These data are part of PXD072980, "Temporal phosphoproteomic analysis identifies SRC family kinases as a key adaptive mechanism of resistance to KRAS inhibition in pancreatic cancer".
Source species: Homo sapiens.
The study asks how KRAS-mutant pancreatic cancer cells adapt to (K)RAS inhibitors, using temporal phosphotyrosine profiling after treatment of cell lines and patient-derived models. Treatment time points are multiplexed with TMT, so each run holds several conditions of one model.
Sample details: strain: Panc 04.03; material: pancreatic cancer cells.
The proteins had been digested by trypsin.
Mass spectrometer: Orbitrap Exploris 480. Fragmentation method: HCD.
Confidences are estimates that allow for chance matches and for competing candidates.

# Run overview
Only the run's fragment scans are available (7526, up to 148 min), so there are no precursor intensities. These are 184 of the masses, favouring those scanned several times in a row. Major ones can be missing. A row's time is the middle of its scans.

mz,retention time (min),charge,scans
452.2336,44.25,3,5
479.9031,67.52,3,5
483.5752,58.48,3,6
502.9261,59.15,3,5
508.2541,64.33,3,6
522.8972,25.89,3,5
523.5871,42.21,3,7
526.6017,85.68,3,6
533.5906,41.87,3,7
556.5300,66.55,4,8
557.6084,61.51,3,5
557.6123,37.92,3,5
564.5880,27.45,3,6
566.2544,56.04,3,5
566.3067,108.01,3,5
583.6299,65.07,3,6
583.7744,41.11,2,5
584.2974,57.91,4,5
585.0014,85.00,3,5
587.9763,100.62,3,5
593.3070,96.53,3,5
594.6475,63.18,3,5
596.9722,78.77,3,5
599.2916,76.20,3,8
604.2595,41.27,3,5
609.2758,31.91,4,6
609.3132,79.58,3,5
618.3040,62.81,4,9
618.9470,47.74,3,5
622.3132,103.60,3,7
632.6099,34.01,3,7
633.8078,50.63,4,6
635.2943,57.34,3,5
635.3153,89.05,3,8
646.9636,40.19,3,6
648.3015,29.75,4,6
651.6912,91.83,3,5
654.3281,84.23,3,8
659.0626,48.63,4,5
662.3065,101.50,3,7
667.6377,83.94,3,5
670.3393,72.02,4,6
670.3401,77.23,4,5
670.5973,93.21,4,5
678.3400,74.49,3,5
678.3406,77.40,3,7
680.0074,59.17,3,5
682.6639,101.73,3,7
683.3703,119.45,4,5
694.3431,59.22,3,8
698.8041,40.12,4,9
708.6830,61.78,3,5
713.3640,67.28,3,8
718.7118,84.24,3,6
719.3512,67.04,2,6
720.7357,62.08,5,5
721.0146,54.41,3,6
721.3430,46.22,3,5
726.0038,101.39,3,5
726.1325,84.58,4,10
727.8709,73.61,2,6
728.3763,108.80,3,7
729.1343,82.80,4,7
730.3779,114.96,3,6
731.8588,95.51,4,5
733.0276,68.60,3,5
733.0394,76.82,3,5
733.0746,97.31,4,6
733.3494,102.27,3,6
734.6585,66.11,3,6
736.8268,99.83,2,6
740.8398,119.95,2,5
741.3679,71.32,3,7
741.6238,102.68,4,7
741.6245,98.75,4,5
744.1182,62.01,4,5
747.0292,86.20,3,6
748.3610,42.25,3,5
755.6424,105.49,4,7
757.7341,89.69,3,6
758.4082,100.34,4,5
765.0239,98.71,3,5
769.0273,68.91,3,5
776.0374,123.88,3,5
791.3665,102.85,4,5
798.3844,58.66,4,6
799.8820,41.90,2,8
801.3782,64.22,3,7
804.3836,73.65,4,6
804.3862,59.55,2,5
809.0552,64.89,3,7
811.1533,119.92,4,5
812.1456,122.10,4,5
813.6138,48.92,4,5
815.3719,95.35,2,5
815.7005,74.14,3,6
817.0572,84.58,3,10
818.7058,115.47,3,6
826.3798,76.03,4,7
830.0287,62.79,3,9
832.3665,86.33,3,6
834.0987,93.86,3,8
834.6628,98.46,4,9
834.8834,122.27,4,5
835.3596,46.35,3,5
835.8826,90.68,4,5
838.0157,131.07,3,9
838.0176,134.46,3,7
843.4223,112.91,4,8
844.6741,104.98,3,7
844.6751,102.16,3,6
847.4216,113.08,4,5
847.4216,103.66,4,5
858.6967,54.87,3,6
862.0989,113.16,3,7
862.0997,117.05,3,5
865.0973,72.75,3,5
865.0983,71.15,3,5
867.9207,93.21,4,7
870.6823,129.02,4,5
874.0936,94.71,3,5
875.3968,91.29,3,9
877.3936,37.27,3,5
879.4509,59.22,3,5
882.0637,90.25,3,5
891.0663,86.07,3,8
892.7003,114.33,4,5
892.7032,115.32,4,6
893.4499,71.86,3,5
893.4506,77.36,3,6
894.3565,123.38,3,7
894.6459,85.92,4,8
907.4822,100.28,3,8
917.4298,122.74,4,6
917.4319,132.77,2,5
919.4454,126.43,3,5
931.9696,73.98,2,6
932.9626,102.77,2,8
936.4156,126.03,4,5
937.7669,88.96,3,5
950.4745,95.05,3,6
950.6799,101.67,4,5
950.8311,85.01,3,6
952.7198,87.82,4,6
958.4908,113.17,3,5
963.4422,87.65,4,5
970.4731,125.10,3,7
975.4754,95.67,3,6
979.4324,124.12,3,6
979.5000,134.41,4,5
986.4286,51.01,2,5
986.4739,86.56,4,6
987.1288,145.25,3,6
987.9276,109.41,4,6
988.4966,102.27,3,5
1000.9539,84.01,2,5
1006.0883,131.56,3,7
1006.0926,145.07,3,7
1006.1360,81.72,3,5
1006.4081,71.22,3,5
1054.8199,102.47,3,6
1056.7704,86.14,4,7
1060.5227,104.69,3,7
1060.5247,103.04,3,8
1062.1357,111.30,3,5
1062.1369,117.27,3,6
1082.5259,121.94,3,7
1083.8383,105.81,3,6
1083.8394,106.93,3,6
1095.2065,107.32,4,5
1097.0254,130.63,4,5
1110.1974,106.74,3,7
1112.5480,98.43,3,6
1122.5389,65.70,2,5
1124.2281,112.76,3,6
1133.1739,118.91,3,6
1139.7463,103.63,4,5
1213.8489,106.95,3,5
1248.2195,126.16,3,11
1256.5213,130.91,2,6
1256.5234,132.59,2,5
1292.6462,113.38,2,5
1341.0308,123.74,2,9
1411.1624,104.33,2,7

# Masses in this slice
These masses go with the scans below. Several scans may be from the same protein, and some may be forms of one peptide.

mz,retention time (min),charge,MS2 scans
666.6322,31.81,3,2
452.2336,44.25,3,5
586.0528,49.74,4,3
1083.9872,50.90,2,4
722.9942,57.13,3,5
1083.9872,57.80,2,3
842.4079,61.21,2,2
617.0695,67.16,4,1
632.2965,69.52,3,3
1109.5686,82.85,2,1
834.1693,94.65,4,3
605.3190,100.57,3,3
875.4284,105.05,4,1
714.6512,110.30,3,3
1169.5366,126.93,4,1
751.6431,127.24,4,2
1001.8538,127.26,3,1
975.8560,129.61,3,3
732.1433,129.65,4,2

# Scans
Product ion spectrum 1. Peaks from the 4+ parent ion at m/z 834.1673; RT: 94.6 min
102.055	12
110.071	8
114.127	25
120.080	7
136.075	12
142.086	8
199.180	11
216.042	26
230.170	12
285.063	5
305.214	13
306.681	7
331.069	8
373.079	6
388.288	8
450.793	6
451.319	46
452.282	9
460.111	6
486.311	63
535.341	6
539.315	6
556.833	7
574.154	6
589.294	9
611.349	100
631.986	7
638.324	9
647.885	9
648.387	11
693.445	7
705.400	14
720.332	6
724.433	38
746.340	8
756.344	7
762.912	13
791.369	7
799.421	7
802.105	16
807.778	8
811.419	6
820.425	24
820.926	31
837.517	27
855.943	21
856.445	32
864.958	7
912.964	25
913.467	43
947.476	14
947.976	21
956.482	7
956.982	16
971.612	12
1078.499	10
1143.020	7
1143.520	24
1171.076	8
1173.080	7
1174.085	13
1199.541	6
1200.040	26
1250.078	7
Candidate sequences:
1. [TMTpro]-FSK[TMTpro]PPEDDDANSY[Phospho]ENVLIC[Carbamidomethyl]K[TMTpro]: highly likely
From: Linker for activation of T-cells family member 2 (LAT2, Q9GZY6)
Annotation: 451.319 = y(1); 611.349 = y(2); 724.433 = y(3); 837.517 = y(4); 452.282 = b(1); 539.315 = b(2); 971.612 = b(3); 486.311 = b(3)++; 647.885 = b(6)++; 705.400 = b(7)++; 762.912 = b(8)++; 820.425 = b(9)++; 855.943 = b(10)++; 912.964 = b(11)++; 956.482 = b(12)++; 1199.541 = b(15)++; 811.419 = b(9)-H2O++; 947.476 = b(12)-H2O++; 947.976 = b(12)-NH3++; 331.069 = internal SY[Phospho]; 373.079 = internal Y[Phospho]E; 460.111 = internal SY[Phospho]E; 574.154 = internal NSY[Phospho]E; 102.055 = imm. E; 120.080 = imm. F; 136.075 = imm. Y; 216.042 = imm. Y(ph); 305.214 = tag ion; 648.387 = b(6)++ isotope; 820.926 = b(9)++ isotope; 856.445 = b(10)++ isotope; 913.467 = b(11)++ isotope; 956.982 = b(12)++ isotope

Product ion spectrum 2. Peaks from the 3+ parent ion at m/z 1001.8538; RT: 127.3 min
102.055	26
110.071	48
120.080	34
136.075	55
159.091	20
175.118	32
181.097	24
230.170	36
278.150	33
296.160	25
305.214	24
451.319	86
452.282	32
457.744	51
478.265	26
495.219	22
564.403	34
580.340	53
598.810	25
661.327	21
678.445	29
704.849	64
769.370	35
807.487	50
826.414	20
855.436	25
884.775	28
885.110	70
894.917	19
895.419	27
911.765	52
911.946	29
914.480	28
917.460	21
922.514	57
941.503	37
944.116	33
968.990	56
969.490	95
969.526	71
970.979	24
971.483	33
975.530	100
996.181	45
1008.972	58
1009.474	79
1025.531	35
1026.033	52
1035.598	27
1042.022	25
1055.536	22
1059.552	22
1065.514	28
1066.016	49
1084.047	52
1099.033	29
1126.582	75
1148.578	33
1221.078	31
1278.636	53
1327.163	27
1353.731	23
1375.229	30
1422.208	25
Candidate sequences:
1. [TMTpro]-Y[Phospho]LPRPANPDEIGNFIDENLK[TMTpro]: almost certain
From: Cadherin-1 (CDH1, P12830)
Annotation: 451.319 = y(1); 564.403 = y(2); 678.445 = y(3); 807.487 = y(4); 922.514 = y(5); 1035.598 = y(6); 1353.731 = y(9); 661.327 = b(2); 914.480 = b(4); 457.744 = b(4)++; 598.810 = b(7)++; 704.849 = b(9)++; 769.370 = b(10)++; 1099.033 = b(16)++; 996.181 = prec-NH3+++; 495.219 = internal PANPD; 102.055 = imm. E; 120.080 = imm. F; 136.075 = imm. Y; 305.214 = tag ion

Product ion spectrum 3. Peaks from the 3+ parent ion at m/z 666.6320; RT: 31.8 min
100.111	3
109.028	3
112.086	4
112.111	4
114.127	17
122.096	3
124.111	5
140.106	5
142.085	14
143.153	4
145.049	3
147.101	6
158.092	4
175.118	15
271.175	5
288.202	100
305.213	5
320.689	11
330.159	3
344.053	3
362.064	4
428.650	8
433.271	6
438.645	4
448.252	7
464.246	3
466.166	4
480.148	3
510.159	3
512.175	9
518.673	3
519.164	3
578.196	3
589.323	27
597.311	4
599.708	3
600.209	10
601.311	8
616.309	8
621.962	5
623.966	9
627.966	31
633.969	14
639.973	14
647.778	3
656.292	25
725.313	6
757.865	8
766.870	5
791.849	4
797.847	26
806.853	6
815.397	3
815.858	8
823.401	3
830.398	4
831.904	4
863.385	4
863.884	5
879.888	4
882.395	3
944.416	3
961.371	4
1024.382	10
Candidate sequences:
1. [TMTpro]-QSS[Phospho]PPRNNY[Phospho]SDLR: more likely than not
2. [TMTpro]-QS[Phospho]SPPRNNY[Phospho]SDLR: less likely
From: Uncharacterized protein C6orf132 (C6orf132, Q5T0Z8)
Annotation (best match): 175.118 = y(1); 288.202 = y(2); 961.371 = y(7); 656.292 = y(10)++; 433.271 = b(1); 158.092 = y(1)-NH3; 271.175 = y(2)-NH3; 647.778 = y(10)-NH3++; 589.323 = b(3)-H3PO4; 863.385 = b(5)-H2O; 806.853 = b(11)-H3PO4++; 633.969 = prec-H3PO4+++; 112.086 = imm. R-NH3; 305.213 = tag ion

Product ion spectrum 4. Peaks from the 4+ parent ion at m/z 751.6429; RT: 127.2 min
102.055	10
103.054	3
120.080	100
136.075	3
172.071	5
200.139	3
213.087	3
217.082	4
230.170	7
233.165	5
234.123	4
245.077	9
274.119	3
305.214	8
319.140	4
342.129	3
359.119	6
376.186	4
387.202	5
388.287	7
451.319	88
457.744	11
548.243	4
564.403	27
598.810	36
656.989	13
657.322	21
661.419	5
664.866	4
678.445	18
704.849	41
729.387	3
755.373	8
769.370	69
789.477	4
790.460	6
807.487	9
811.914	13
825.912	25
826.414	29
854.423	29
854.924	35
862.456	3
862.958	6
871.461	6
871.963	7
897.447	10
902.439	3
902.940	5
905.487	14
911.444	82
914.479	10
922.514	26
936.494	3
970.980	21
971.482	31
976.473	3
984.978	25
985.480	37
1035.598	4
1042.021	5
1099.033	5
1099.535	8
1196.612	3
Same neutral mass as scan 2, at another charge and at about the same time. The peaks in common include scan 2's b(10)++, b(16)++, y(1), y(2), y(3), y(4), y(5) and y(6).
Candidate sequences:
1. [TMTpro]-Y[Phospho]LPRPANPDEIGNFIDENLK[TMTpro]: almost certain
From: Cadherin-1 (CDH1, P12830)
Annotation: 451.319 = y(1); 564.403 = y(2); 678.445 = y(3); 807.487 = y(4); 922.514 = y(5); 1035.598 = y(6); 548.243 = b(1); 914.479 = b(4); 457.744 = b(4)++; 1196.612 = b(7); 598.810 = b(7)++; 704.849 = b(9)++; 769.370 = b(10)++; 825.912 = b(11)++; 854.423 = b(12)++; 911.444 = b(13)++; 984.978 = b(14)++; 1099.033 = b(16)++; 661.419 = y(3)-NH3; 789.477 = y(4)-H2O; 790.460 = y(4)-NH3; 905.487 = y(5)-NH3; 897.447 = b(4)-NH3; 902.439 = b(13)-H2O++; 976.473 = b(14)-NH3++; 172.071 = internal GN; 213.087 = internal PD; 217.082 = internal DE-CO; 245.077 = internal DE; 319.140 = internal GNF; 342.129 = internal PDE; 359.119 = internal DEN; 376.186 = internal FID; 102.055 = imm. E; 120.080 = imm. F; 136.075 = imm. Y; 305.214 = tag ion; 826.414 = b(11)++ isotope; 854.924 = b(12)++ isotope; 902.940 = b(13)-H2O++ isotope; 985.480 = b(14)++ isotope; 1099.535 = b(16)++ isotope

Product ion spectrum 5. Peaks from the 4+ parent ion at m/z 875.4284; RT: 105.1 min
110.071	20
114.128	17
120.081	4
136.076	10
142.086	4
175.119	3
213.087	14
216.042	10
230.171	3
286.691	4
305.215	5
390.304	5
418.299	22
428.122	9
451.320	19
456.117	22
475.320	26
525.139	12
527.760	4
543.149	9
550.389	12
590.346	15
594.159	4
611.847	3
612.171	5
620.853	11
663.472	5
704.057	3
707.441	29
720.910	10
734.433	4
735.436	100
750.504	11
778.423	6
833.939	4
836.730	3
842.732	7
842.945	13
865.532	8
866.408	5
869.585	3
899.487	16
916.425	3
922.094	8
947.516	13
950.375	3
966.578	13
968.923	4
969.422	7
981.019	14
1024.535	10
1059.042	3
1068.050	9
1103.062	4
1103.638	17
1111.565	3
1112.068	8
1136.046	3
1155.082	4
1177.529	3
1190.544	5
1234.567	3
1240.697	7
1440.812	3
Candidate sequences:
1. [TMTpro]-IGPYPDY[Phospho]SSSSYIEDSIHHTDSIVK[TMTpro]: almost certain
From: Bone morphogenetic protein receptor type-2 (BMPR2, Q13873)
Annotation: 451.320 = y(1); 550.389 = y(2); 663.472 = y(3); 750.504 = y(4); 865.532 = y(5); 966.578 = y(6); 1103.638 = y(7); 1240.697 = y(8); 620.853 = y(8)++; 1440.812 = y(10); 720.910 = y(10)++; 778.423 = y(11)++; 842.945 = y(12)++; 899.487 = y(13)++; 981.019 = y(14)++; 1024.535 = y(15)++; 1068.050 = y(16)++; 1111.565 = y(17)++; 1155.082 = y(18)++; 922.094 = y(21)+++; 418.299 = b(1); 475.320 = b(2); 735.436 = b(4); 947.516 = b(6); 1190.544 = b(7); 611.847 = y(8)-H2O++; 833.939 = y(12)-H2O++; 1059.042 = y(16)-H2O++; 1103.062 = y(17)-NH3++; 390.304 = a(1); 707.441 = a(4); 213.087 = internal PD; 456.117 = internal PDY[Phospho]; 543.149 = internal PDY[Phospho]S; 110.071 = imm. H; 136.076 = imm. Y; 216.042 = imm. Y(ph); 305.215 = tag ion

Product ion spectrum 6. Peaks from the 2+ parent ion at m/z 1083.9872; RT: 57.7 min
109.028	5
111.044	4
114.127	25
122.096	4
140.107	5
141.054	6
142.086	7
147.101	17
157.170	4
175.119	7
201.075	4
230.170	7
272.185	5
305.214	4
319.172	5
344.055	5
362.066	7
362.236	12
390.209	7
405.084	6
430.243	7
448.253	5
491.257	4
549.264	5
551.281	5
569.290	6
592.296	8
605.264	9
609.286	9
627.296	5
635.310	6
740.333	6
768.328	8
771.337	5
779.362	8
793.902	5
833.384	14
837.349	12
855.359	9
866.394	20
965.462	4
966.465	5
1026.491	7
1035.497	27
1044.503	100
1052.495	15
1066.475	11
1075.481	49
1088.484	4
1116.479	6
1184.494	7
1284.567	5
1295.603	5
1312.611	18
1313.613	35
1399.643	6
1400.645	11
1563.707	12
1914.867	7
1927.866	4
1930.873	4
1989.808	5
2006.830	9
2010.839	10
Candidate sequences:
1. [TMTpro]-GY[Phospho]YSPYSVSGSGSTAGSR: highly likely
From: Plectin (PLEC, Q15149)
Annotation: 175.119 = y(1); 319.172 = y(3); 390.209 = y(4); 491.257 = y(5); 635.310 = y(7); 779.362 = y(9); 866.394 = y(10); 965.462 = y(11); 1052.495 = y(12); 1312.611 = y(14); 1399.643 = y(15); 362.236 = b(1); 605.264 = b(2); 768.328 = b(3); 855.359 = b(4); 837.349 = b(4)-H2O; 1184.494 = b(7)-H2O; 740.333 = a(3); 1075.481 = prec-NH3++; 305.214 = tag ion; 966.465 = y(11) isotope

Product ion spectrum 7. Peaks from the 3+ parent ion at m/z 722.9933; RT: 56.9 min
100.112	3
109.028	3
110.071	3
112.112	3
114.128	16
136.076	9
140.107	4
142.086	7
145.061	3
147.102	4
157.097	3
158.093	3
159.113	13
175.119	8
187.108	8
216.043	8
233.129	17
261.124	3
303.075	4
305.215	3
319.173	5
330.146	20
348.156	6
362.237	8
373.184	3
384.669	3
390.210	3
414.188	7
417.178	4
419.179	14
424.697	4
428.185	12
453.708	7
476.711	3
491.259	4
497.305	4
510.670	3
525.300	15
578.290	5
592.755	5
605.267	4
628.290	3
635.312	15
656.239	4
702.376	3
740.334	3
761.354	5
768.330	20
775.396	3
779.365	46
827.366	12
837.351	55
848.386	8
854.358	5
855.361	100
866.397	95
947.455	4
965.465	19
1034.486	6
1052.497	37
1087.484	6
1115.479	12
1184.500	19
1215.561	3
Same neutral mass as scan 6, in a different charge state. Recurring here: scan 6's y(3), y(4), y(5), y(7), y(9), y(10), y(11) and y(12).
Candidate sequences:
1. [TMTpro]-GY[Phospho]YSPYSVSGSGSTAGSR: about even
2. [TMTpro]-GYY[Phospho]SPYSVSGSGSTAGSR: about even
From: Plectin (PLEC, Q15149)
Annotation (best match): 175.119 = y(1); 319.173 = y(3); 390.210 = y(4); 491.259 = y(5); 578.290 = y(6); 635.312 = y(7); 779.365 = y(9); 866.397 = y(10); 965.465 = y(11); 1052.497 = y(12); 1215.561 = y(13); 362.237 = b(1); 605.267 = b(2); 768.330 = b(3); 855.361 = b(4); 1115.479 = b(6); 158.093 = y(1)-NH3; 373.184 = y(4)-NH3; 761.354 = y(9)-H2O; 848.386 = y(10)-H2O; 424.697 = y(10)-H2O++; 947.455 = y(11)-H2O; 1034.486 = y(12)-H2O; 837.351 = b(4)-H2O; 1184.500 = b(7)-H2O; 740.334 = a(3); 827.366 = a(4); 1087.484 = a(6); 145.061 = internal SG; 159.113 = internal SV-CO; 187.108 = internal SV; 233.129 = internal PY-CO; 261.124 = internal PY; 330.146 = internal YSP-H2O; 348.156 = internal YSP; 136.076 = imm. Y; 216.043 = imm. Y(ph); 305.215 = tag ion

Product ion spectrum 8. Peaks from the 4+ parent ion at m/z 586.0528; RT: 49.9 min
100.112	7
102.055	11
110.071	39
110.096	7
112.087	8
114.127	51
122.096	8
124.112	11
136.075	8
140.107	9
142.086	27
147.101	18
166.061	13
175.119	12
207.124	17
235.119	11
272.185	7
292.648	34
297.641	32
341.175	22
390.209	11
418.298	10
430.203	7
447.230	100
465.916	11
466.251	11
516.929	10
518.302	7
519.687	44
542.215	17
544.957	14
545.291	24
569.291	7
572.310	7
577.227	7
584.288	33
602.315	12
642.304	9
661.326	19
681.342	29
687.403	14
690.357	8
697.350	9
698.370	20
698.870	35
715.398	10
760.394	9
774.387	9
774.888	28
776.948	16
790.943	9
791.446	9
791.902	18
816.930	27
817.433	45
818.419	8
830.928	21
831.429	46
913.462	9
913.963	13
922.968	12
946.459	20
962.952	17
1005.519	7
Candidate sequences:
1. [TMTpro]-LY[Phospho]VGEPHRGPGLPHGGTGR: almost certain
From: Uncharacterized protein C6orf132 (C6orf132, Q5T0Z8)
Annotation: 175.119 = y(1); 390.209 = y(4); 447.230 = y(5); 584.288 = y(6); 292.648 = y(6)++; 681.342 = y(7); 341.175 = y(7)++; 1005.519 = y(11); 698.370 = y(14)++; 465.916 = y(14)+++; 418.298 = b(1); 661.326 = b(2); 760.394 = b(3); 946.459 = b(5); 697.350 = b(9)++; 774.387 = b(11)++; 830.928 = b(12)++; 430.203 = y(5)-NH3; 572.310 = y(12)-H2O++; 207.124 = internal PH-CO; 235.119 = internal PH; 545.291 = internal PHRGP; 602.315 = internal PHRGPG; 102.055 = imm. E; 110.071 = imm. H; 112.087 = imm. R-NH3; 136.075 = imm. Y; 466.251 = y(14)+++ isotope

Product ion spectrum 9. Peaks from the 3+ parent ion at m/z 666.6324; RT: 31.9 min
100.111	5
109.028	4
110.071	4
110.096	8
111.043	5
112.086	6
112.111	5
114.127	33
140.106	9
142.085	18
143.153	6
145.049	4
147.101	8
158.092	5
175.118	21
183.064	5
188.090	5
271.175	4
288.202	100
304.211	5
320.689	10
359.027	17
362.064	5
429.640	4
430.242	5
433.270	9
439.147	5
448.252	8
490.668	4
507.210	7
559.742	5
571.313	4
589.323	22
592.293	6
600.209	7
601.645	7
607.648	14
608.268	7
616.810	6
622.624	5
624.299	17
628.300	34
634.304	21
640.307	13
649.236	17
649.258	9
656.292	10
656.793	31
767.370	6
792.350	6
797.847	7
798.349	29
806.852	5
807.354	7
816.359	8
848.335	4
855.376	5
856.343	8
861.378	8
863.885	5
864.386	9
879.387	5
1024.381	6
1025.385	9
Candidate sequences:
1. [TMTpro]-QSS[Phospho]PPRNNY[Phospho]SDLR: more likely than not
2. [TMTpro]-QS[Phospho]SPPRNNY[Phospho]SDLR: less likely
From: Uncharacterized protein C6orf132 (C6orf132, Q5T0Z8)
Annotation (best match): 175.118 = y(1); 288.202 = y(2); 656.292 = y(10)++; 433.270 = b(1); 158.092 = y(1)-NH3; 271.175 = y(2)-NH3; 589.323 = b(3)-H3PO4; 864.386 = b(5)-NH3; 624.299 = b(8)-H2O++; 806.852 = b(11)-H3PO4++; 112.086 = imm. R-NH3; 807.354 = b(11)-H3PO4++ isotope

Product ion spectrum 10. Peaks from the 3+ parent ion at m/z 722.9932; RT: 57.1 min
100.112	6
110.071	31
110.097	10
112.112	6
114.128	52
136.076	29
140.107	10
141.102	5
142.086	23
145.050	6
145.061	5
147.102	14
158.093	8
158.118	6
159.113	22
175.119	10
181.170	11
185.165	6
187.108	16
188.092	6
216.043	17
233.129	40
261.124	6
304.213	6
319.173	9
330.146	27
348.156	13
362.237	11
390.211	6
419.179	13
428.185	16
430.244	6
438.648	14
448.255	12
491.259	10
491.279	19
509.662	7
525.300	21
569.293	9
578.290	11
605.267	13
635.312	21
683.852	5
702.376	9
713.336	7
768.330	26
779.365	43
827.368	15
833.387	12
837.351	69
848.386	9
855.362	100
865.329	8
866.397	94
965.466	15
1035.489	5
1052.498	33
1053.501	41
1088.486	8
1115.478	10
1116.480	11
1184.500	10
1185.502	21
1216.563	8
Same neutral mass as scan 6, at another charge. Shared peaks include that scan's y(3), y(4), y(5), y(7), y(9), y(10), y(11) and y(12).
Candidate sequences:
1. [TMTpro]-GY[Phospho]YSPYSVSGSGSTAGSR: more likely than not
2. [TMTpro]-GYY[Phospho]SPYSVSGSGSTAGSR: less likely
From: Plectin (PLEC, Q15149)
Annotation (best match): 175.119 = y(1); 319.173 = y(3); 390.211 = y(4); 491.259 = y(5); 578.290 = y(6); 635.312 = y(7); 779.365 = y(9); 866.397 = y(10); 965.466 = y(11); 1052.498 = y(12); 362.237 = b(1); 605.267 = b(2); 768.330 = b(3); 855.362 = b(4); 1115.478 = b(6); 158.093 = y(1)-NH3; 848.386 = y(10)-H2O; 837.351 = b(4)-H2O; 1184.500 = b(7)-H2O; 827.368 = a(4); 145.061 = internal SG; 159.113 = internal SV-CO; 187.108 = internal SV; 233.129 = internal PY-CO; 261.124 = internal PY; 330.146 = internal YSP-H2O; 348.156 = internal YSP; 136.076 = imm. Y; 216.043 = imm. Y(ph); 1053.501 = y(12) isotope; 1116.480 = b(6) isotope

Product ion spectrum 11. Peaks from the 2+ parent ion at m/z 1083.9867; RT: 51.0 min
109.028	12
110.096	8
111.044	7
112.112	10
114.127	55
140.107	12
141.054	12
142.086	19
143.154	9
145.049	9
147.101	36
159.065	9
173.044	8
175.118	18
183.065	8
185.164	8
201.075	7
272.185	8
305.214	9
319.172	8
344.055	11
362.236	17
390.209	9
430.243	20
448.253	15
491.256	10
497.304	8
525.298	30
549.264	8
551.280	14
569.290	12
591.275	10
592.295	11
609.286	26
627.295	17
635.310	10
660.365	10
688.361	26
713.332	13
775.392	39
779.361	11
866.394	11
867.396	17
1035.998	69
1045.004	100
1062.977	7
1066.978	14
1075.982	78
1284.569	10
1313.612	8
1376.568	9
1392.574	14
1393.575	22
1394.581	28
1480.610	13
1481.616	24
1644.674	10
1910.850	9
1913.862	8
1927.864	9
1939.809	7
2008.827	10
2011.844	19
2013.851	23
Same precursor as scan 6, but 7 min earlier. A modification may sit on another residue here, which would move the fragments between the two sites. The peaks in common include that scan's b(1), y(1), y(3), y(4), y(5), y(7), y(9) and y(10).
Candidate sequences:
1. [TMTpro]-GYYSPY[Phospho]SVSGSGSTAGSR: highly likely
From: Plectin (PLEC, Q15149)
Annotation: 175.118 = y(1); 319.172 = y(3); 390.209 = y(4); 491.256 = y(5); 635.310 = y(7); 779.361 = y(9); 866.394 = y(10); 1392.574 = y(14); 362.236 = b(1); 525.298 = b(2); 688.361 = b(3); 775.392 = b(4); 497.304 = a(2); 660.365 = a(3); 305.214 = tag ion; 1393.575 = y(14) isotope; 1394.581 = y(14) 2nd isotope

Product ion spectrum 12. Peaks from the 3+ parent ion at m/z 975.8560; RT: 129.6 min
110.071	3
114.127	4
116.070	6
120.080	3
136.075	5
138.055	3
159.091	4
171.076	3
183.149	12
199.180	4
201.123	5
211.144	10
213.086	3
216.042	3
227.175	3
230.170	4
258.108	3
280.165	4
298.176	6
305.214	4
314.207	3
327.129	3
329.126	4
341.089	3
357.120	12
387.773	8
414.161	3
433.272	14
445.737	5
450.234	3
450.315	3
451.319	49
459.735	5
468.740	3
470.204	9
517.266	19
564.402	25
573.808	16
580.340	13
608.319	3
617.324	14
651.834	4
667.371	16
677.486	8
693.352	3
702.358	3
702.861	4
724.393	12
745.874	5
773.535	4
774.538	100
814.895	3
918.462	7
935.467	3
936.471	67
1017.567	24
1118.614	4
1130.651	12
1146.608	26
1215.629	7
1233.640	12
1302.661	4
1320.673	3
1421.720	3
Candidate sequences:
1. [TMTpro]-QFSGPDPLSSTSSSLLY[Phospho]PLIK[TMTpro]: almost certain
From: Bone morphogenetic protein receptor type-2 (BMPR2, Q13873)
Annotation: 451.319 = y(1); 564.402 = y(2); 677.486 = y(3); 774.538 = y(4); 387.773 = y(4)++; 1017.567 = y(5); 1130.651 = y(6); 433.272 = b(1); 580.340 = b(2); 667.371 = b(3); 724.393 = b(4); 936.471 = b(6); 1146.608 = b(8); 1233.640 = b(9); 1320.673 = b(10); 1421.720 = b(11); 918.462 = b(6)-H2O; 1215.629 = b(9)-H2O; 1302.661 = b(10)-H2O; 1118.614 = a(8); 183.149 = internal PL-CO; 199.180 = internal LL-CO; 201.123 = internal LS; 211.144 = internal PL; 213.086 = internal PD; 227.175 = internal LL; 280.165 = internal PLS-H2O; 298.176 = internal PLS; 314.207 = internal SLL; 329.126 = internal LY[Phospho]-CO; 341.089 = internal Y[Phospho]P; 357.120 = internal LY[Phospho]; 470.204 = internal LLY[Phospho]; 120.080 = imm. F; 136.075 = imm. Y; 216.042 = imm. Y(ph); 305.214 = tag ion

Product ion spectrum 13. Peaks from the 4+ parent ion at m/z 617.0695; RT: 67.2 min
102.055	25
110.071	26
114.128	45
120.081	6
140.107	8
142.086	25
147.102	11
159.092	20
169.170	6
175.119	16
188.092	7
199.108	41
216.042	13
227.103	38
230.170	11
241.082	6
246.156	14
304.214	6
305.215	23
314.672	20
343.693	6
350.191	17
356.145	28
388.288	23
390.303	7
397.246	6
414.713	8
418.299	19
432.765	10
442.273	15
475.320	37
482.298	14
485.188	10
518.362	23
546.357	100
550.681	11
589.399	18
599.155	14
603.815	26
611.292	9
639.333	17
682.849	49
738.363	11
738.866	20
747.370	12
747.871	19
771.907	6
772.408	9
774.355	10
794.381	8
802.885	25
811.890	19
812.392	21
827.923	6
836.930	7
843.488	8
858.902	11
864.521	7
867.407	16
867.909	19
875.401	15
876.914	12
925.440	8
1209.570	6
Candidate sequences:
1. [TMTpro]-LGAAPEEESAY[Phospho]VAGEK[TMTpro]R: almost certain
From: NSFL1 cofactor p47 (NSFL1C, Q9UNZ2)
Annotation: 175.119 = y(1); 304.214 = y(2)++; 246.156 = y(3)+++; 397.246 = y(4)++; 864.521 = y(5); 432.765 = y(5)++; 482.298 = y(6)++; 603.815 = y(7)++; 639.333 = y(8)++; 682.849 = y(9)++; 747.370 = y(10)++; 811.890 = y(11)++; 418.299 = b(1); 475.320 = b(2); 546.357 = b(3); 843.488 = b(6); 738.363 = y(10)-H2O++; 802.885 = y(11)-H2O++; 867.407 = y(12)-H2O++; 390.303 = a(1); 518.362 = a(3); 199.108 = internal PE-CO; 227.103 = internal PE; 356.145 = internal PEE; 485.188 = internal PEEE; 102.055 = imm. E; 216.042 = imm. Y(ph); 305.215 = tag ion; 738.866 = y(10)-H2O++ isotope; 747.871 = y(10)++ isotope; 812.392 = y(11)++ isotope; 867.909 = y(12)-H2O++ isotope

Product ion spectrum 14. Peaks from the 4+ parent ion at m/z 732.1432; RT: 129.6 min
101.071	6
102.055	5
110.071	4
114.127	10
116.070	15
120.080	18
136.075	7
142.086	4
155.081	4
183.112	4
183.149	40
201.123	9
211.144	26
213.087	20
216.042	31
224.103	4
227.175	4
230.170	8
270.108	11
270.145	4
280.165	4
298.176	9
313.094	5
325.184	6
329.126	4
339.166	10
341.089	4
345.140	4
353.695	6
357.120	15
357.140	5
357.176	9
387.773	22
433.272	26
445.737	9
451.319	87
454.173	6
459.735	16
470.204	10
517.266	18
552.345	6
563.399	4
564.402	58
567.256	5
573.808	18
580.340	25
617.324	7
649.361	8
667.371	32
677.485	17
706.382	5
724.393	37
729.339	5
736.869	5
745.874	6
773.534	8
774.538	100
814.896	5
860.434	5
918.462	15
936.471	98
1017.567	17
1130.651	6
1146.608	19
Same neutral mass as scan 12, at another charge and at about the same time. Shared peaks include scan 12's b(8), y(1), y(2), y(3), y(4), y(4)++, y(5) and y(6).
Candidate sequences:
1. [TMTpro]-QFSGPDPLSSTSSSLLY[Phospho]PLIK[TMTpro]: almost certain
From: Bone morphogenetic protein receptor type-2 (BMPR2, Q13873)
Annotation: 451.319 = y(1); 564.402 = y(2); 677.485 = y(3); 774.538 = y(4); 387.773 = y(4)++; 1017.567 = y(5); 1130.651 = y(6); 433.272 = b(1); 580.340 = b(2); 667.371 = b(3); 724.393 = b(4); 936.471 = b(6); 1146.608 = b(8); 649.361 = b(3)-H2O; 706.382 = b(4)-H2O; 918.462 = b(6)-H2O; 552.345 = a(2); 155.081 = internal GP; 183.112 = internal LS-H2O; 183.149 = internal PL-CO; 201.123 = internal LS; 211.144 = internal PL; 213.087 = internal PD; 227.175 = internal LL; 270.108 = internal GPD; 280.165 = internal PLS-H2O; 298.176 = internal PLS; 313.094 = internal Y[Phospho]P-CO; 329.126 = internal LY[Phospho]-CO; 341.089 = internal Y[Phospho]P; 357.120 = internal LY[Phospho]; 357.140 = internal SGPD; 454.173 = internal LY[Phospho]P; 470.204 = internal LLY[Phospho]; 567.256 = internal LLY[Phospho]P; 101.071 = imm. Q; 120.080 = imm. F; 136.075 = imm. Y; 216.042 = imm. Y(ph)

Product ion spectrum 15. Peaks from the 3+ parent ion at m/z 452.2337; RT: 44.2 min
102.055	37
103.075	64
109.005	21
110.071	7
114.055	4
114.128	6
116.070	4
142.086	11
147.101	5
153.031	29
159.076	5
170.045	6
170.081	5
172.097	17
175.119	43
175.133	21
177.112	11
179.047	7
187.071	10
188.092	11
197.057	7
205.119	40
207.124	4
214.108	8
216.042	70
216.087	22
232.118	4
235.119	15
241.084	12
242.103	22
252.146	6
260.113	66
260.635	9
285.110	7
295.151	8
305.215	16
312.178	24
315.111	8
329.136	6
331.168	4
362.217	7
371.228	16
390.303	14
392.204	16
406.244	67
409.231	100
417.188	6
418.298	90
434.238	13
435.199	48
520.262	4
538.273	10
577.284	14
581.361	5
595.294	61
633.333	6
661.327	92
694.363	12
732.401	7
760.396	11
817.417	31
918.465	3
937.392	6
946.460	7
Against scan 8, this peptide measures about 986.50 Da lighter. The peaks in common include that scan's b(1), b(2), b(3), b(5) and y(1). Shifted by that mass, divided by the ion's charge: scan 8's y(14)++ to 205.119 (y(3)++ here).
Candidate sequences:
1. [TMTpro]-LY[Phospho]VGEPHR: almost certain
From: Uncharacterized protein C6orf132 (C6orf132, Q5T0Z8)
Annotation: 175.119 = y(1); 312.178 = y(2); 409.231 = y(3); 205.119 = y(3)++; 538.273 = y(4); 595.294 = y(5); 694.363 = y(6); 937.392 = y(7); 418.298 = b(1); 661.327 = b(2); 760.396 = b(3); 817.417 = b(4); 946.460 = b(5); 295.151 = y(2)-NH3; 392.204 = y(3)-NH3; 520.262 = y(4)-H2O; 260.635 = y(4)-H2O++; 577.284 = y(5)-H2O; 390.303 = a(1); 633.333 = a(2); 732.401 = a(3); 918.465 = a(5); 159.076 = internal GE-CO; 187.071 = internal GE; 207.124 = internal PH-CO; 235.119 = internal PH; 102.055 = imm. E; 110.071 = imm. H; 216.042 = imm. Y(ph); 305.215 = tag ion

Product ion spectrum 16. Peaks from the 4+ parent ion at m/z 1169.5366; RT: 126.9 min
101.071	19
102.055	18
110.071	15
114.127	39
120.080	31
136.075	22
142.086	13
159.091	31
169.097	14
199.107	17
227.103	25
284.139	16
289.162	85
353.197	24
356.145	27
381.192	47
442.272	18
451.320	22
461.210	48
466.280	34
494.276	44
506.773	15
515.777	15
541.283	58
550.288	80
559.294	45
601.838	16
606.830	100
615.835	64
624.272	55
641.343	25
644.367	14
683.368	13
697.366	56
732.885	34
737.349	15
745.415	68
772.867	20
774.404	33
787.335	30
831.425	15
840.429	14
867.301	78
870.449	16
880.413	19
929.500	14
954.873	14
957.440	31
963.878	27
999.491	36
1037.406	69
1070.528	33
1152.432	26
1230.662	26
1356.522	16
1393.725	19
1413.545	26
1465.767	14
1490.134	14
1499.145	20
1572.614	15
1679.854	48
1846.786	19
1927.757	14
Candidate sequences:
1. [TMTpro]-HTTTPSTSLYATNPPWIFTQEAPEEGTGGFDGIY[Phospho]YGDNR: highly likely
2. [TMTpro]-HTTTPSTSLYATNPPWIFTQEAPEEGTGGFDGIYY[Phospho]GDNR: less likely
From: Uncharacterized protein C6orf132 (C6orf132, Q5T0Z8)
Annotation (best match): 289.162 = y(2); 461.210 = y(4); 624.272 = y(5); 867.301 = y(6); 1037.406 = y(8); 1152.432 = y(9); 1356.522 = y(11); 1413.545 = y(12); 963.878 = y(17)++; 442.272 = b(1); 644.367 = b(3); 745.415 = b(4); 929.500 = b(6); 515.777 = b(7)++; 559.294 = b(8)++; 1230.662 = b(9); 615.835 = b(9)++; 1393.725 = b(10); 697.366 = b(10)++; 732.885 = b(11)++; 1679.854 = b(13); 840.429 = b(13)++; 954.873 = y(17)-H2O++; 1490.134 = y(26)-NH3++; 506.773 = b(7)-H2O++; 550.288 = b(8)-H2O++; 606.830 = b(9)-H2O++; 774.404 = b(12)-H2O++; 831.425 = b(13)-H2O++; 169.097 = internal AP; 199.107 = internal TP; 227.103 = internal PE; 284.139 = internal PW; 356.145 = internal PEE; 381.192 = internal PPW; 494.276 = internal PPWI; 641.343 = internal PPWIF; 101.071 = imm. Q; 102.055 = imm. E; 110.071 = imm. H; 120.080 = imm. F; 136.075 = imm. Y; 159.091 = imm. W

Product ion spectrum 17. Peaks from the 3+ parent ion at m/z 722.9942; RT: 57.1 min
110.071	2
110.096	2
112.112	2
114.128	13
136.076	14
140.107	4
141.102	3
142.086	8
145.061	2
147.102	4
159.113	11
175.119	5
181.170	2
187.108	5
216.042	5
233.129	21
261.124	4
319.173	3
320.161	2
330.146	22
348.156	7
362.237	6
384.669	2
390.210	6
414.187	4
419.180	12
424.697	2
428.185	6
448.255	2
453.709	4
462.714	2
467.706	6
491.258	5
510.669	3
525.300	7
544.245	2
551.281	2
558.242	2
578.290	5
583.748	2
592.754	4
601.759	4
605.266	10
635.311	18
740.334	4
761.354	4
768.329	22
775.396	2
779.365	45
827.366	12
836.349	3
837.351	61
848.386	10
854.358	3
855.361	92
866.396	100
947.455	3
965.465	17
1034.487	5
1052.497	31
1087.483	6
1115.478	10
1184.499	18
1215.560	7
Same neutral mass as scan 6, at another charge. Shared peaks include scan 6's y(3), y(4), y(5), y(7), y(9), y(10), y(11) and y(12).
Candidate sequences:
1. [TMTpro]-GY[Phospho]YSPYSVSGSGSTAGSR: more likely than not
2. [TMTpro]-GYY[Phospho]SPYSVSGSGSTAGSR: less likely
From: Plectin (PLEC, Q15149)
Annotation (best match): 175.119 = y(1); 319.173 = y(3); 390.210 = y(4); 491.258 = y(5); 578.290 = y(6); 635.311 = y(7); 779.365 = y(9); 866.396 = y(10); 965.465 = y(11); 1052.497 = y(12); 1215.560 = y(13); 362.237 = b(1); 605.266 = b(2); 768.329 = b(3); 855.361 = b(4); 1115.478 = b(6); 761.354 = y(9)-H2O; 848.386 = y(10)-H2O; 424.697 = y(10)-H2O++; 947.455 = y(11)-H2O; 1034.487 = y(12)-H2O; 837.351 = b(4)-H2O; 1184.499 = b(7)-H2O; 740.334 = a(3); 827.366 = a(4); 1087.483 = a(6); 145.061 = internal SG; 159.113 = internal SV-CO; 187.108 = internal SV; 233.129 = internal PY-CO; 261.124 = internal PY; 330.146 = internal YSP-H2O; 348.156 = internal YSP; 136.076 = imm. Y; 216.042 = imm. Y(ph)

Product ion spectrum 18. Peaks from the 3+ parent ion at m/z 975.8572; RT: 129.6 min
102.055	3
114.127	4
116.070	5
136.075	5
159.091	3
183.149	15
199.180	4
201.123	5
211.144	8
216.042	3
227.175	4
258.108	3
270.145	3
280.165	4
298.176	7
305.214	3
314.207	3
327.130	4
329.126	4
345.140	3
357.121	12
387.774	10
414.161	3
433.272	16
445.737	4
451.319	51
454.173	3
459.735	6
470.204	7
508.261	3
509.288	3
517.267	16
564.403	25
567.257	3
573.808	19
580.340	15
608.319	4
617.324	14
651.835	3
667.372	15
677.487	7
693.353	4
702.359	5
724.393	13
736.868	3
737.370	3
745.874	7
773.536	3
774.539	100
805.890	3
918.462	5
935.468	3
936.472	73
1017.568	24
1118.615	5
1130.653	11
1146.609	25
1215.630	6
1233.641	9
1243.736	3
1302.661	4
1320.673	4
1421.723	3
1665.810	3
Same precursor as scan 12 and at about the same time. The peaks in common include that scan's b(11), y(1), y(2), y(3), y(4), y(4)++, y(5) and y(6).
Candidate sequences:
1. [TMTpro]-QFSGPDPLSSTSSSLLY[Phospho]PLIK[TMTpro]: almost certain
From: Bone morphogenetic protein receptor type-2 (BMPR2, Q13873)
Annotation: 451.319 = y(1); 564.403 = y(2); 677.487 = y(3); 774.539 = y(4); 387.774 = y(4)++; 1017.568 = y(5); 509.288 = y(5)++; 1130.653 = y(6); 1243.736 = y(7); 433.272 = b(1); 580.340 = b(2); 667.372 = b(3); 724.393 = b(4); 936.472 = b(6); 1146.609 = b(8); 1233.641 = b(9); 1320.673 = b(10); 1421.723 = b(11); 918.462 = b(6)-H2O; 1215.630 = b(9)-H2O; 1302.661 = b(10)-H2O; 1118.615 = a(8); 183.149 = internal PL-CO; 199.180 = internal LL-CO; 201.123 = internal LS; 211.144 = internal PL; 227.175 = internal LL; 280.165 = internal PLS-H2O; 298.176 = internal PLS; 314.207 = internal SLL; 329.126 = internal LY[Phospho]-CO; 357.121 = internal LY[Phospho]; 454.173 = internal LY[Phospho]P; 470.204 = internal LLY[Phospho]; 567.257 = internal LLY[Phospho]P; 136.075 = imm. Y; 216.042 = imm. Y(ph); 305.214 = tag ion

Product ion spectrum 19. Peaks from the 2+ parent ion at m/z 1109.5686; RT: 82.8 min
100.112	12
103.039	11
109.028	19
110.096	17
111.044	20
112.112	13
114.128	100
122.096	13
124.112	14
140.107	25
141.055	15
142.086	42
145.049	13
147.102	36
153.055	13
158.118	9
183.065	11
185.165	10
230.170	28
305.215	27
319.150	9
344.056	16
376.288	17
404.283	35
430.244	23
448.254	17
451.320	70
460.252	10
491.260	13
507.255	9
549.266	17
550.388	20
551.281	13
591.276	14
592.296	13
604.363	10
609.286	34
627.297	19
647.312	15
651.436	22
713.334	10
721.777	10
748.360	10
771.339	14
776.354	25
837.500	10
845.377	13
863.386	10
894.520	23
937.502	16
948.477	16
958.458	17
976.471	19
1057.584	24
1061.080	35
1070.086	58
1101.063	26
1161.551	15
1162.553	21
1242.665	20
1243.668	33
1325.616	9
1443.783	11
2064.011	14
Candidate sequences:
1. [TMTpro]-VY[Phospho]ESIGQYGGETVK[TMTpro]: almost certain
From: Protein PALS1 (PALS1, Q8N3R9)
Annotation: 451.320 = y(1); 550.388 = y(2); 651.436 = y(3); 837.500 = y(5); 894.520 = y(6); 1057.584 = y(7); 1242.665 = y(9); 404.283 = b(1); 647.312 = b(2); 776.354 = b(3); 863.386 = b(4); 976.471 = b(5); 1161.551 = b(7); 845.377 = b(4)-H2O; 958.458 = b(5)-H2O; 376.288 = a(1); 748.360 = a(3); 948.477 = a(5); 1101.063 = prec-NH3++; 305.215 = tag ion; 1162.553 = b(7) isotope

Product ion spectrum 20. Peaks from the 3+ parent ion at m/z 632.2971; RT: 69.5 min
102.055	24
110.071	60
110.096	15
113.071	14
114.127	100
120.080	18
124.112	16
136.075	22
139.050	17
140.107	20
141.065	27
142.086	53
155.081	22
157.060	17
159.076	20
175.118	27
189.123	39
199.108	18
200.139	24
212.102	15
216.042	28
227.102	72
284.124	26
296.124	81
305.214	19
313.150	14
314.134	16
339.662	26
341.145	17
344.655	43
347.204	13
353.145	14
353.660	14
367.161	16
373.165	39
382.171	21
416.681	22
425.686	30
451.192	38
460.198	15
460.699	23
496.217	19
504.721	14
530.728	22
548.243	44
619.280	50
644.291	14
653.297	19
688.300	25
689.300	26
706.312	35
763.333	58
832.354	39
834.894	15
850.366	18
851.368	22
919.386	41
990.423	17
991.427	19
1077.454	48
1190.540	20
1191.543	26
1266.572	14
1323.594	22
Candidate sequences:
1. [TMTpro]-Y[Phospho]ASGSSASLGGPESAVA: highly likely
From: Plectin (PLEC, Q15149)
Annotation: 189.123 = y(2); 548.243 = b(1); 619.280 = b(2); 706.312 = b(3); 763.333 = b(4); 850.366 = b(5); 688.300 = b(3)-H2O; 832.354 = b(5)-H2O; 919.386 = b(6)-H2O; 990.423 = b(7)-H2O; 1077.454 = b(8)-H2O; 1190.540 = b(9)-H2O; 212.102 = internal GGP; 284.124 = internal GPE; 296.124 = internal PES-H2O; 314.134 = internal PES; 341.145 = internal GGPE; 102.055 = imm. E; 136.075 = imm. Y; 216.042 = imm. Y(ph); 305.214 = tag ion; 991.427 = b(7)-H2O isotope; 1191.543 = b(9)-H2O isotope

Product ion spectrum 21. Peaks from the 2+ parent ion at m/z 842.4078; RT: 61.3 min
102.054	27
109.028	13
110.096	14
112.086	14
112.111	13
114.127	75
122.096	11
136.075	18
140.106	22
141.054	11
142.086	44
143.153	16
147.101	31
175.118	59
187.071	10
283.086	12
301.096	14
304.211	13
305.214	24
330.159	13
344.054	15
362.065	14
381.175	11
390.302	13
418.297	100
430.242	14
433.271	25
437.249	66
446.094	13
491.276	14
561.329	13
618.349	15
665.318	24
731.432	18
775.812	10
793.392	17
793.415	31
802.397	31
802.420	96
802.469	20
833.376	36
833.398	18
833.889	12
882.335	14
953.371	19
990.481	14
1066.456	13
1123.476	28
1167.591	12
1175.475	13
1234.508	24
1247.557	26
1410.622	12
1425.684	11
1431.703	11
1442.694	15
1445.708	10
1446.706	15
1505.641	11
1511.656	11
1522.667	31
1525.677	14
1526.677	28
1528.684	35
Candidate sequences:
1. [TMTpro]-QQGLASY[Phospho]DYVR: almost certain
From: Plectin (PLEC, Q15149)
Annotation: 175.118 = y(1); 437.249 = y(3); 882.335 = y(6); 953.371 = y(7); 1066.456 = y(8); 1123.476 = y(9); 433.271 = b(1); 561.329 = b(2); 618.349 = b(3); 731.432 = b(4); 802.469 = b(5); 1247.557 = b(8); 1410.622 = b(9); 1234.508 = y(10)-NH3; 793.415 = prec-H3PO4++; 833.398 = prec-H2O++; 833.889 = prec-NH3++; 446.094 = internal SY[Phospho]D; 112.086 = imm. R-NH3; 136.075 = imm. Y; 305.214 = tag ion

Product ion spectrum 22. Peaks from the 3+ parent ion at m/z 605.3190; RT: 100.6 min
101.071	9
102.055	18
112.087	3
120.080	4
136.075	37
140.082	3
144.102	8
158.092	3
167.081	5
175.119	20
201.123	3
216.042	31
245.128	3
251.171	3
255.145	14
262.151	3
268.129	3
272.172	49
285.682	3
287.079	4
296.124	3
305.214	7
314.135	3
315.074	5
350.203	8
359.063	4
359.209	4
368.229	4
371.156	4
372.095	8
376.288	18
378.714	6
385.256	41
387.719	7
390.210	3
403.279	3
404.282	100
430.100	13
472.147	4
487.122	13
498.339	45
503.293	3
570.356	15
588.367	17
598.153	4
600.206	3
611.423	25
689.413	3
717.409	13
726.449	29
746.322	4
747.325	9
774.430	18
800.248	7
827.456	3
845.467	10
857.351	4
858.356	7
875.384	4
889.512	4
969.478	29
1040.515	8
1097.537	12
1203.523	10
Candidate sequences:
1. [TMTpro]-VPSEGAY[Phospho]DIILPR: almost certain
From: G-protein coupled receptor family C group 5 member C (GPRC5C, Q9NQ84)
Annotation: 175.119 = y(1); 272.172 = y(2); 385.256 = y(3); 498.339 = y(4); 611.423 = y(5); 726.449 = y(6); 969.478 = y(7); 1040.515 = y(8); 1097.537 = y(9); 404.282 = b(1); 588.367 = b(3); 717.409 = b(4); 774.430 = b(5); 845.467 = b(6); 1203.523 = b(8); 158.092 = y(1)-NH3; 255.145 = y(2)-NH3; 368.229 = y(3)-NH3; 570.356 = b(3)-H2O; 827.456 = b(6)-H2O; 376.288 = a(1); 689.413 = a(4); 287.079 = internal AY[Phospho]-CO; 296.124 = internal PSE-H2O; 314.135 = internal PSE; 315.074 = internal AY[Phospho]; 359.063 = internal Y[Phospho]D; 371.156 = internal PSEG; 372.095 = internal GAY[Phospho]; 430.100 = internal AY[Phospho]D; 472.147 = internal Y[Phospho]DI; 487.122 = internal GAY[Phospho]D; 102.055 = imm. E; 112.087 = imm. R-NH3; 136.075 = imm. Y; 216.042 = imm. Y(ph); 305.214 = tag ion

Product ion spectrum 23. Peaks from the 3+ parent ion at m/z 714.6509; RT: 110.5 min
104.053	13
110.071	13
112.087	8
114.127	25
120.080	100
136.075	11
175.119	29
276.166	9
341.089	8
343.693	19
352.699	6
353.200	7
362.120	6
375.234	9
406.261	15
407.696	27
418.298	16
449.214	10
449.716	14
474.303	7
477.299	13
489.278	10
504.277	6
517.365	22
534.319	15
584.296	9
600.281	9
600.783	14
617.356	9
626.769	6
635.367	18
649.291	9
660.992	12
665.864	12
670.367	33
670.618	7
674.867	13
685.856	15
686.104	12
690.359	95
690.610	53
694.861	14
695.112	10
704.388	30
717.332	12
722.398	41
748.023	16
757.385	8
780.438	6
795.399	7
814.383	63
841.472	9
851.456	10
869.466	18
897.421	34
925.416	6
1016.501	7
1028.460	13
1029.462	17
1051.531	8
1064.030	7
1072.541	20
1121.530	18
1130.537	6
Candidate sequences:
1. [TMTpro]-TAGTSFM[Oxidation]MT[Phospho]PY[Phospho]VVTR: almost certain
From: Mitogen-activated protein kinase 8 (MAPK8, P45983) (or a close relative)
Annotation: 175.119 = y(1); 276.166 = y(2); 375.234 = y(3); 474.303 = y(4); 717.332 = y(5); 814.383 = y(6); 407.696 = y(6)++; 406.261 = b(1); 477.299 = b(2); 534.319 = b(3); 635.367 = b(4); 722.398 = b(5); 869.466 = b(6); 1016.501 = b(7); 897.421 = y(7)-H3PO4; 449.214 = y(7)-H3PO4++; 1028.460 = y(8)-H3PO4; 617.356 = b(4)-H2O; 704.388 = b(5)-H2O; 851.456 = b(6)-H2O; 841.472 = a(6); 341.089 = internal PY[Phospho]; 104.053 = imm. M; 112.087 = imm. R-NH3; 120.080 = imm. F; 136.075 = imm. Y

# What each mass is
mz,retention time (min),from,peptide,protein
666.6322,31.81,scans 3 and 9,[TMTpro]-QSS[Phospho]PPRNNY[Phospho]SDLR (site uncertain),C6orf132
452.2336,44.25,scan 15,[TMTpro]-LY[Phospho]VGEPHR,C6orf132
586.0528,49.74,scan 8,[TMTpro]-LY[Phospho]VGEPHRGPGLPHGGTGR,C6orf132
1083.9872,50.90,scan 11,[TMTpro]-GYYSPY[Phospho]SVSGSGSTAGSR,PLEC
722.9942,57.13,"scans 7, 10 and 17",[TMTpro]-GY[Phospho]YSPYSVSGSGSTAGSR (site uncertain),PLEC
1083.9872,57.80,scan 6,[TMTpro]-GY[Phospho]YSPYSVSGSGSTAGSR,PLEC
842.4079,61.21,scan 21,[TMTpro]-QQGLASY[Phospho]DYVR,PLEC
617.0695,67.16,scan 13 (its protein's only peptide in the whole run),[TMTpro]-LGAAPEEESAY[Phospho]VAGEK[TMTpro]R,NSFL1C (rests on one peptide)
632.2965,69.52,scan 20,[TMTpro]-Y[Phospho]ASGSSASLGGPESAVA,PLEC
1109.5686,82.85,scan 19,[TMTpro]-VY[Phospho]ESIGQYGGETVK[TMTpro],PALS1
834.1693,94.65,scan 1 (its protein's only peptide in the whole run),[TMTpro]-FSK[TMTpro]PPEDDDANSY[Phospho]ENVLIC[Carbamidomethyl]K[TMTpro],LAT2 (rests on one peptide)
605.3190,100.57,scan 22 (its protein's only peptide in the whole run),[TMTpro]-VPSEGAY[Phospho]DIILPR,GPRC5C (rests on one peptide)
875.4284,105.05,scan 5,[TMTpro]-IGPYPDY[Phospho]SSSSYIEDSIHHTDSIVK[TMTpro],BMPR2
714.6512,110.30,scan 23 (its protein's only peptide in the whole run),[TMTpro]-TAGTSFM[Oxidation]MT[Phospho]PY[Phospho]VVTR,MAPK8 (or a close relative) (rests on one peptide)
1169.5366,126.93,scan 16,[TMTpro]-HTTTPSTSLYATNPPWIFTQEAPEEGTGGFDGIY[Phospho]YGDNR (site uncertain),C6orf132
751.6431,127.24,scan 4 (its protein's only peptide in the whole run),[TMTpro]-Y[Phospho]LPRPANPDEIGNFIDENLK[TMTpro],CDH1 (rests on one peptide)
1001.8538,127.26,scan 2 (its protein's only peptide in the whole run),[TMTpro]-Y[Phospho]LPRPANPDEIGNFIDENLK[TMTpro],CDH1 (rests on one peptide)
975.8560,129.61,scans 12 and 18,[TMTpro]-QFSGPDPLSSTSSSLLY[Phospho]PLIK[TMTpro],BMPR2
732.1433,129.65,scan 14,[TMTpro]-QFSGPDPLSSTSSSLLY[Phospho]PLIK[TMTpro],BMPR2

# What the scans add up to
- Scans 3, 8, 9, 15 and 16: 4 peptides of Uncharacterized protein C6orf132 (C6orf132, Q5T0Z8). These scans cover residues 19-57, 1009-1021 and 1066-1084 of its 1188 residues.
- Scans 5, 12, 14 and 18: 2 peptides of Bone morphogenetic protein receptor type-2 (BMPR2, Q13873). These scans cover residues 540-564 and 692-712 of its 1038 residues.
- Scans 6, 7, 10, 11, 17, 20 and 21: 3 peptides of Plectin (PLEC, Q15149). These scans cover residues 3771-3781, 4610-4627 and 4668-4684 of its 4684 residues.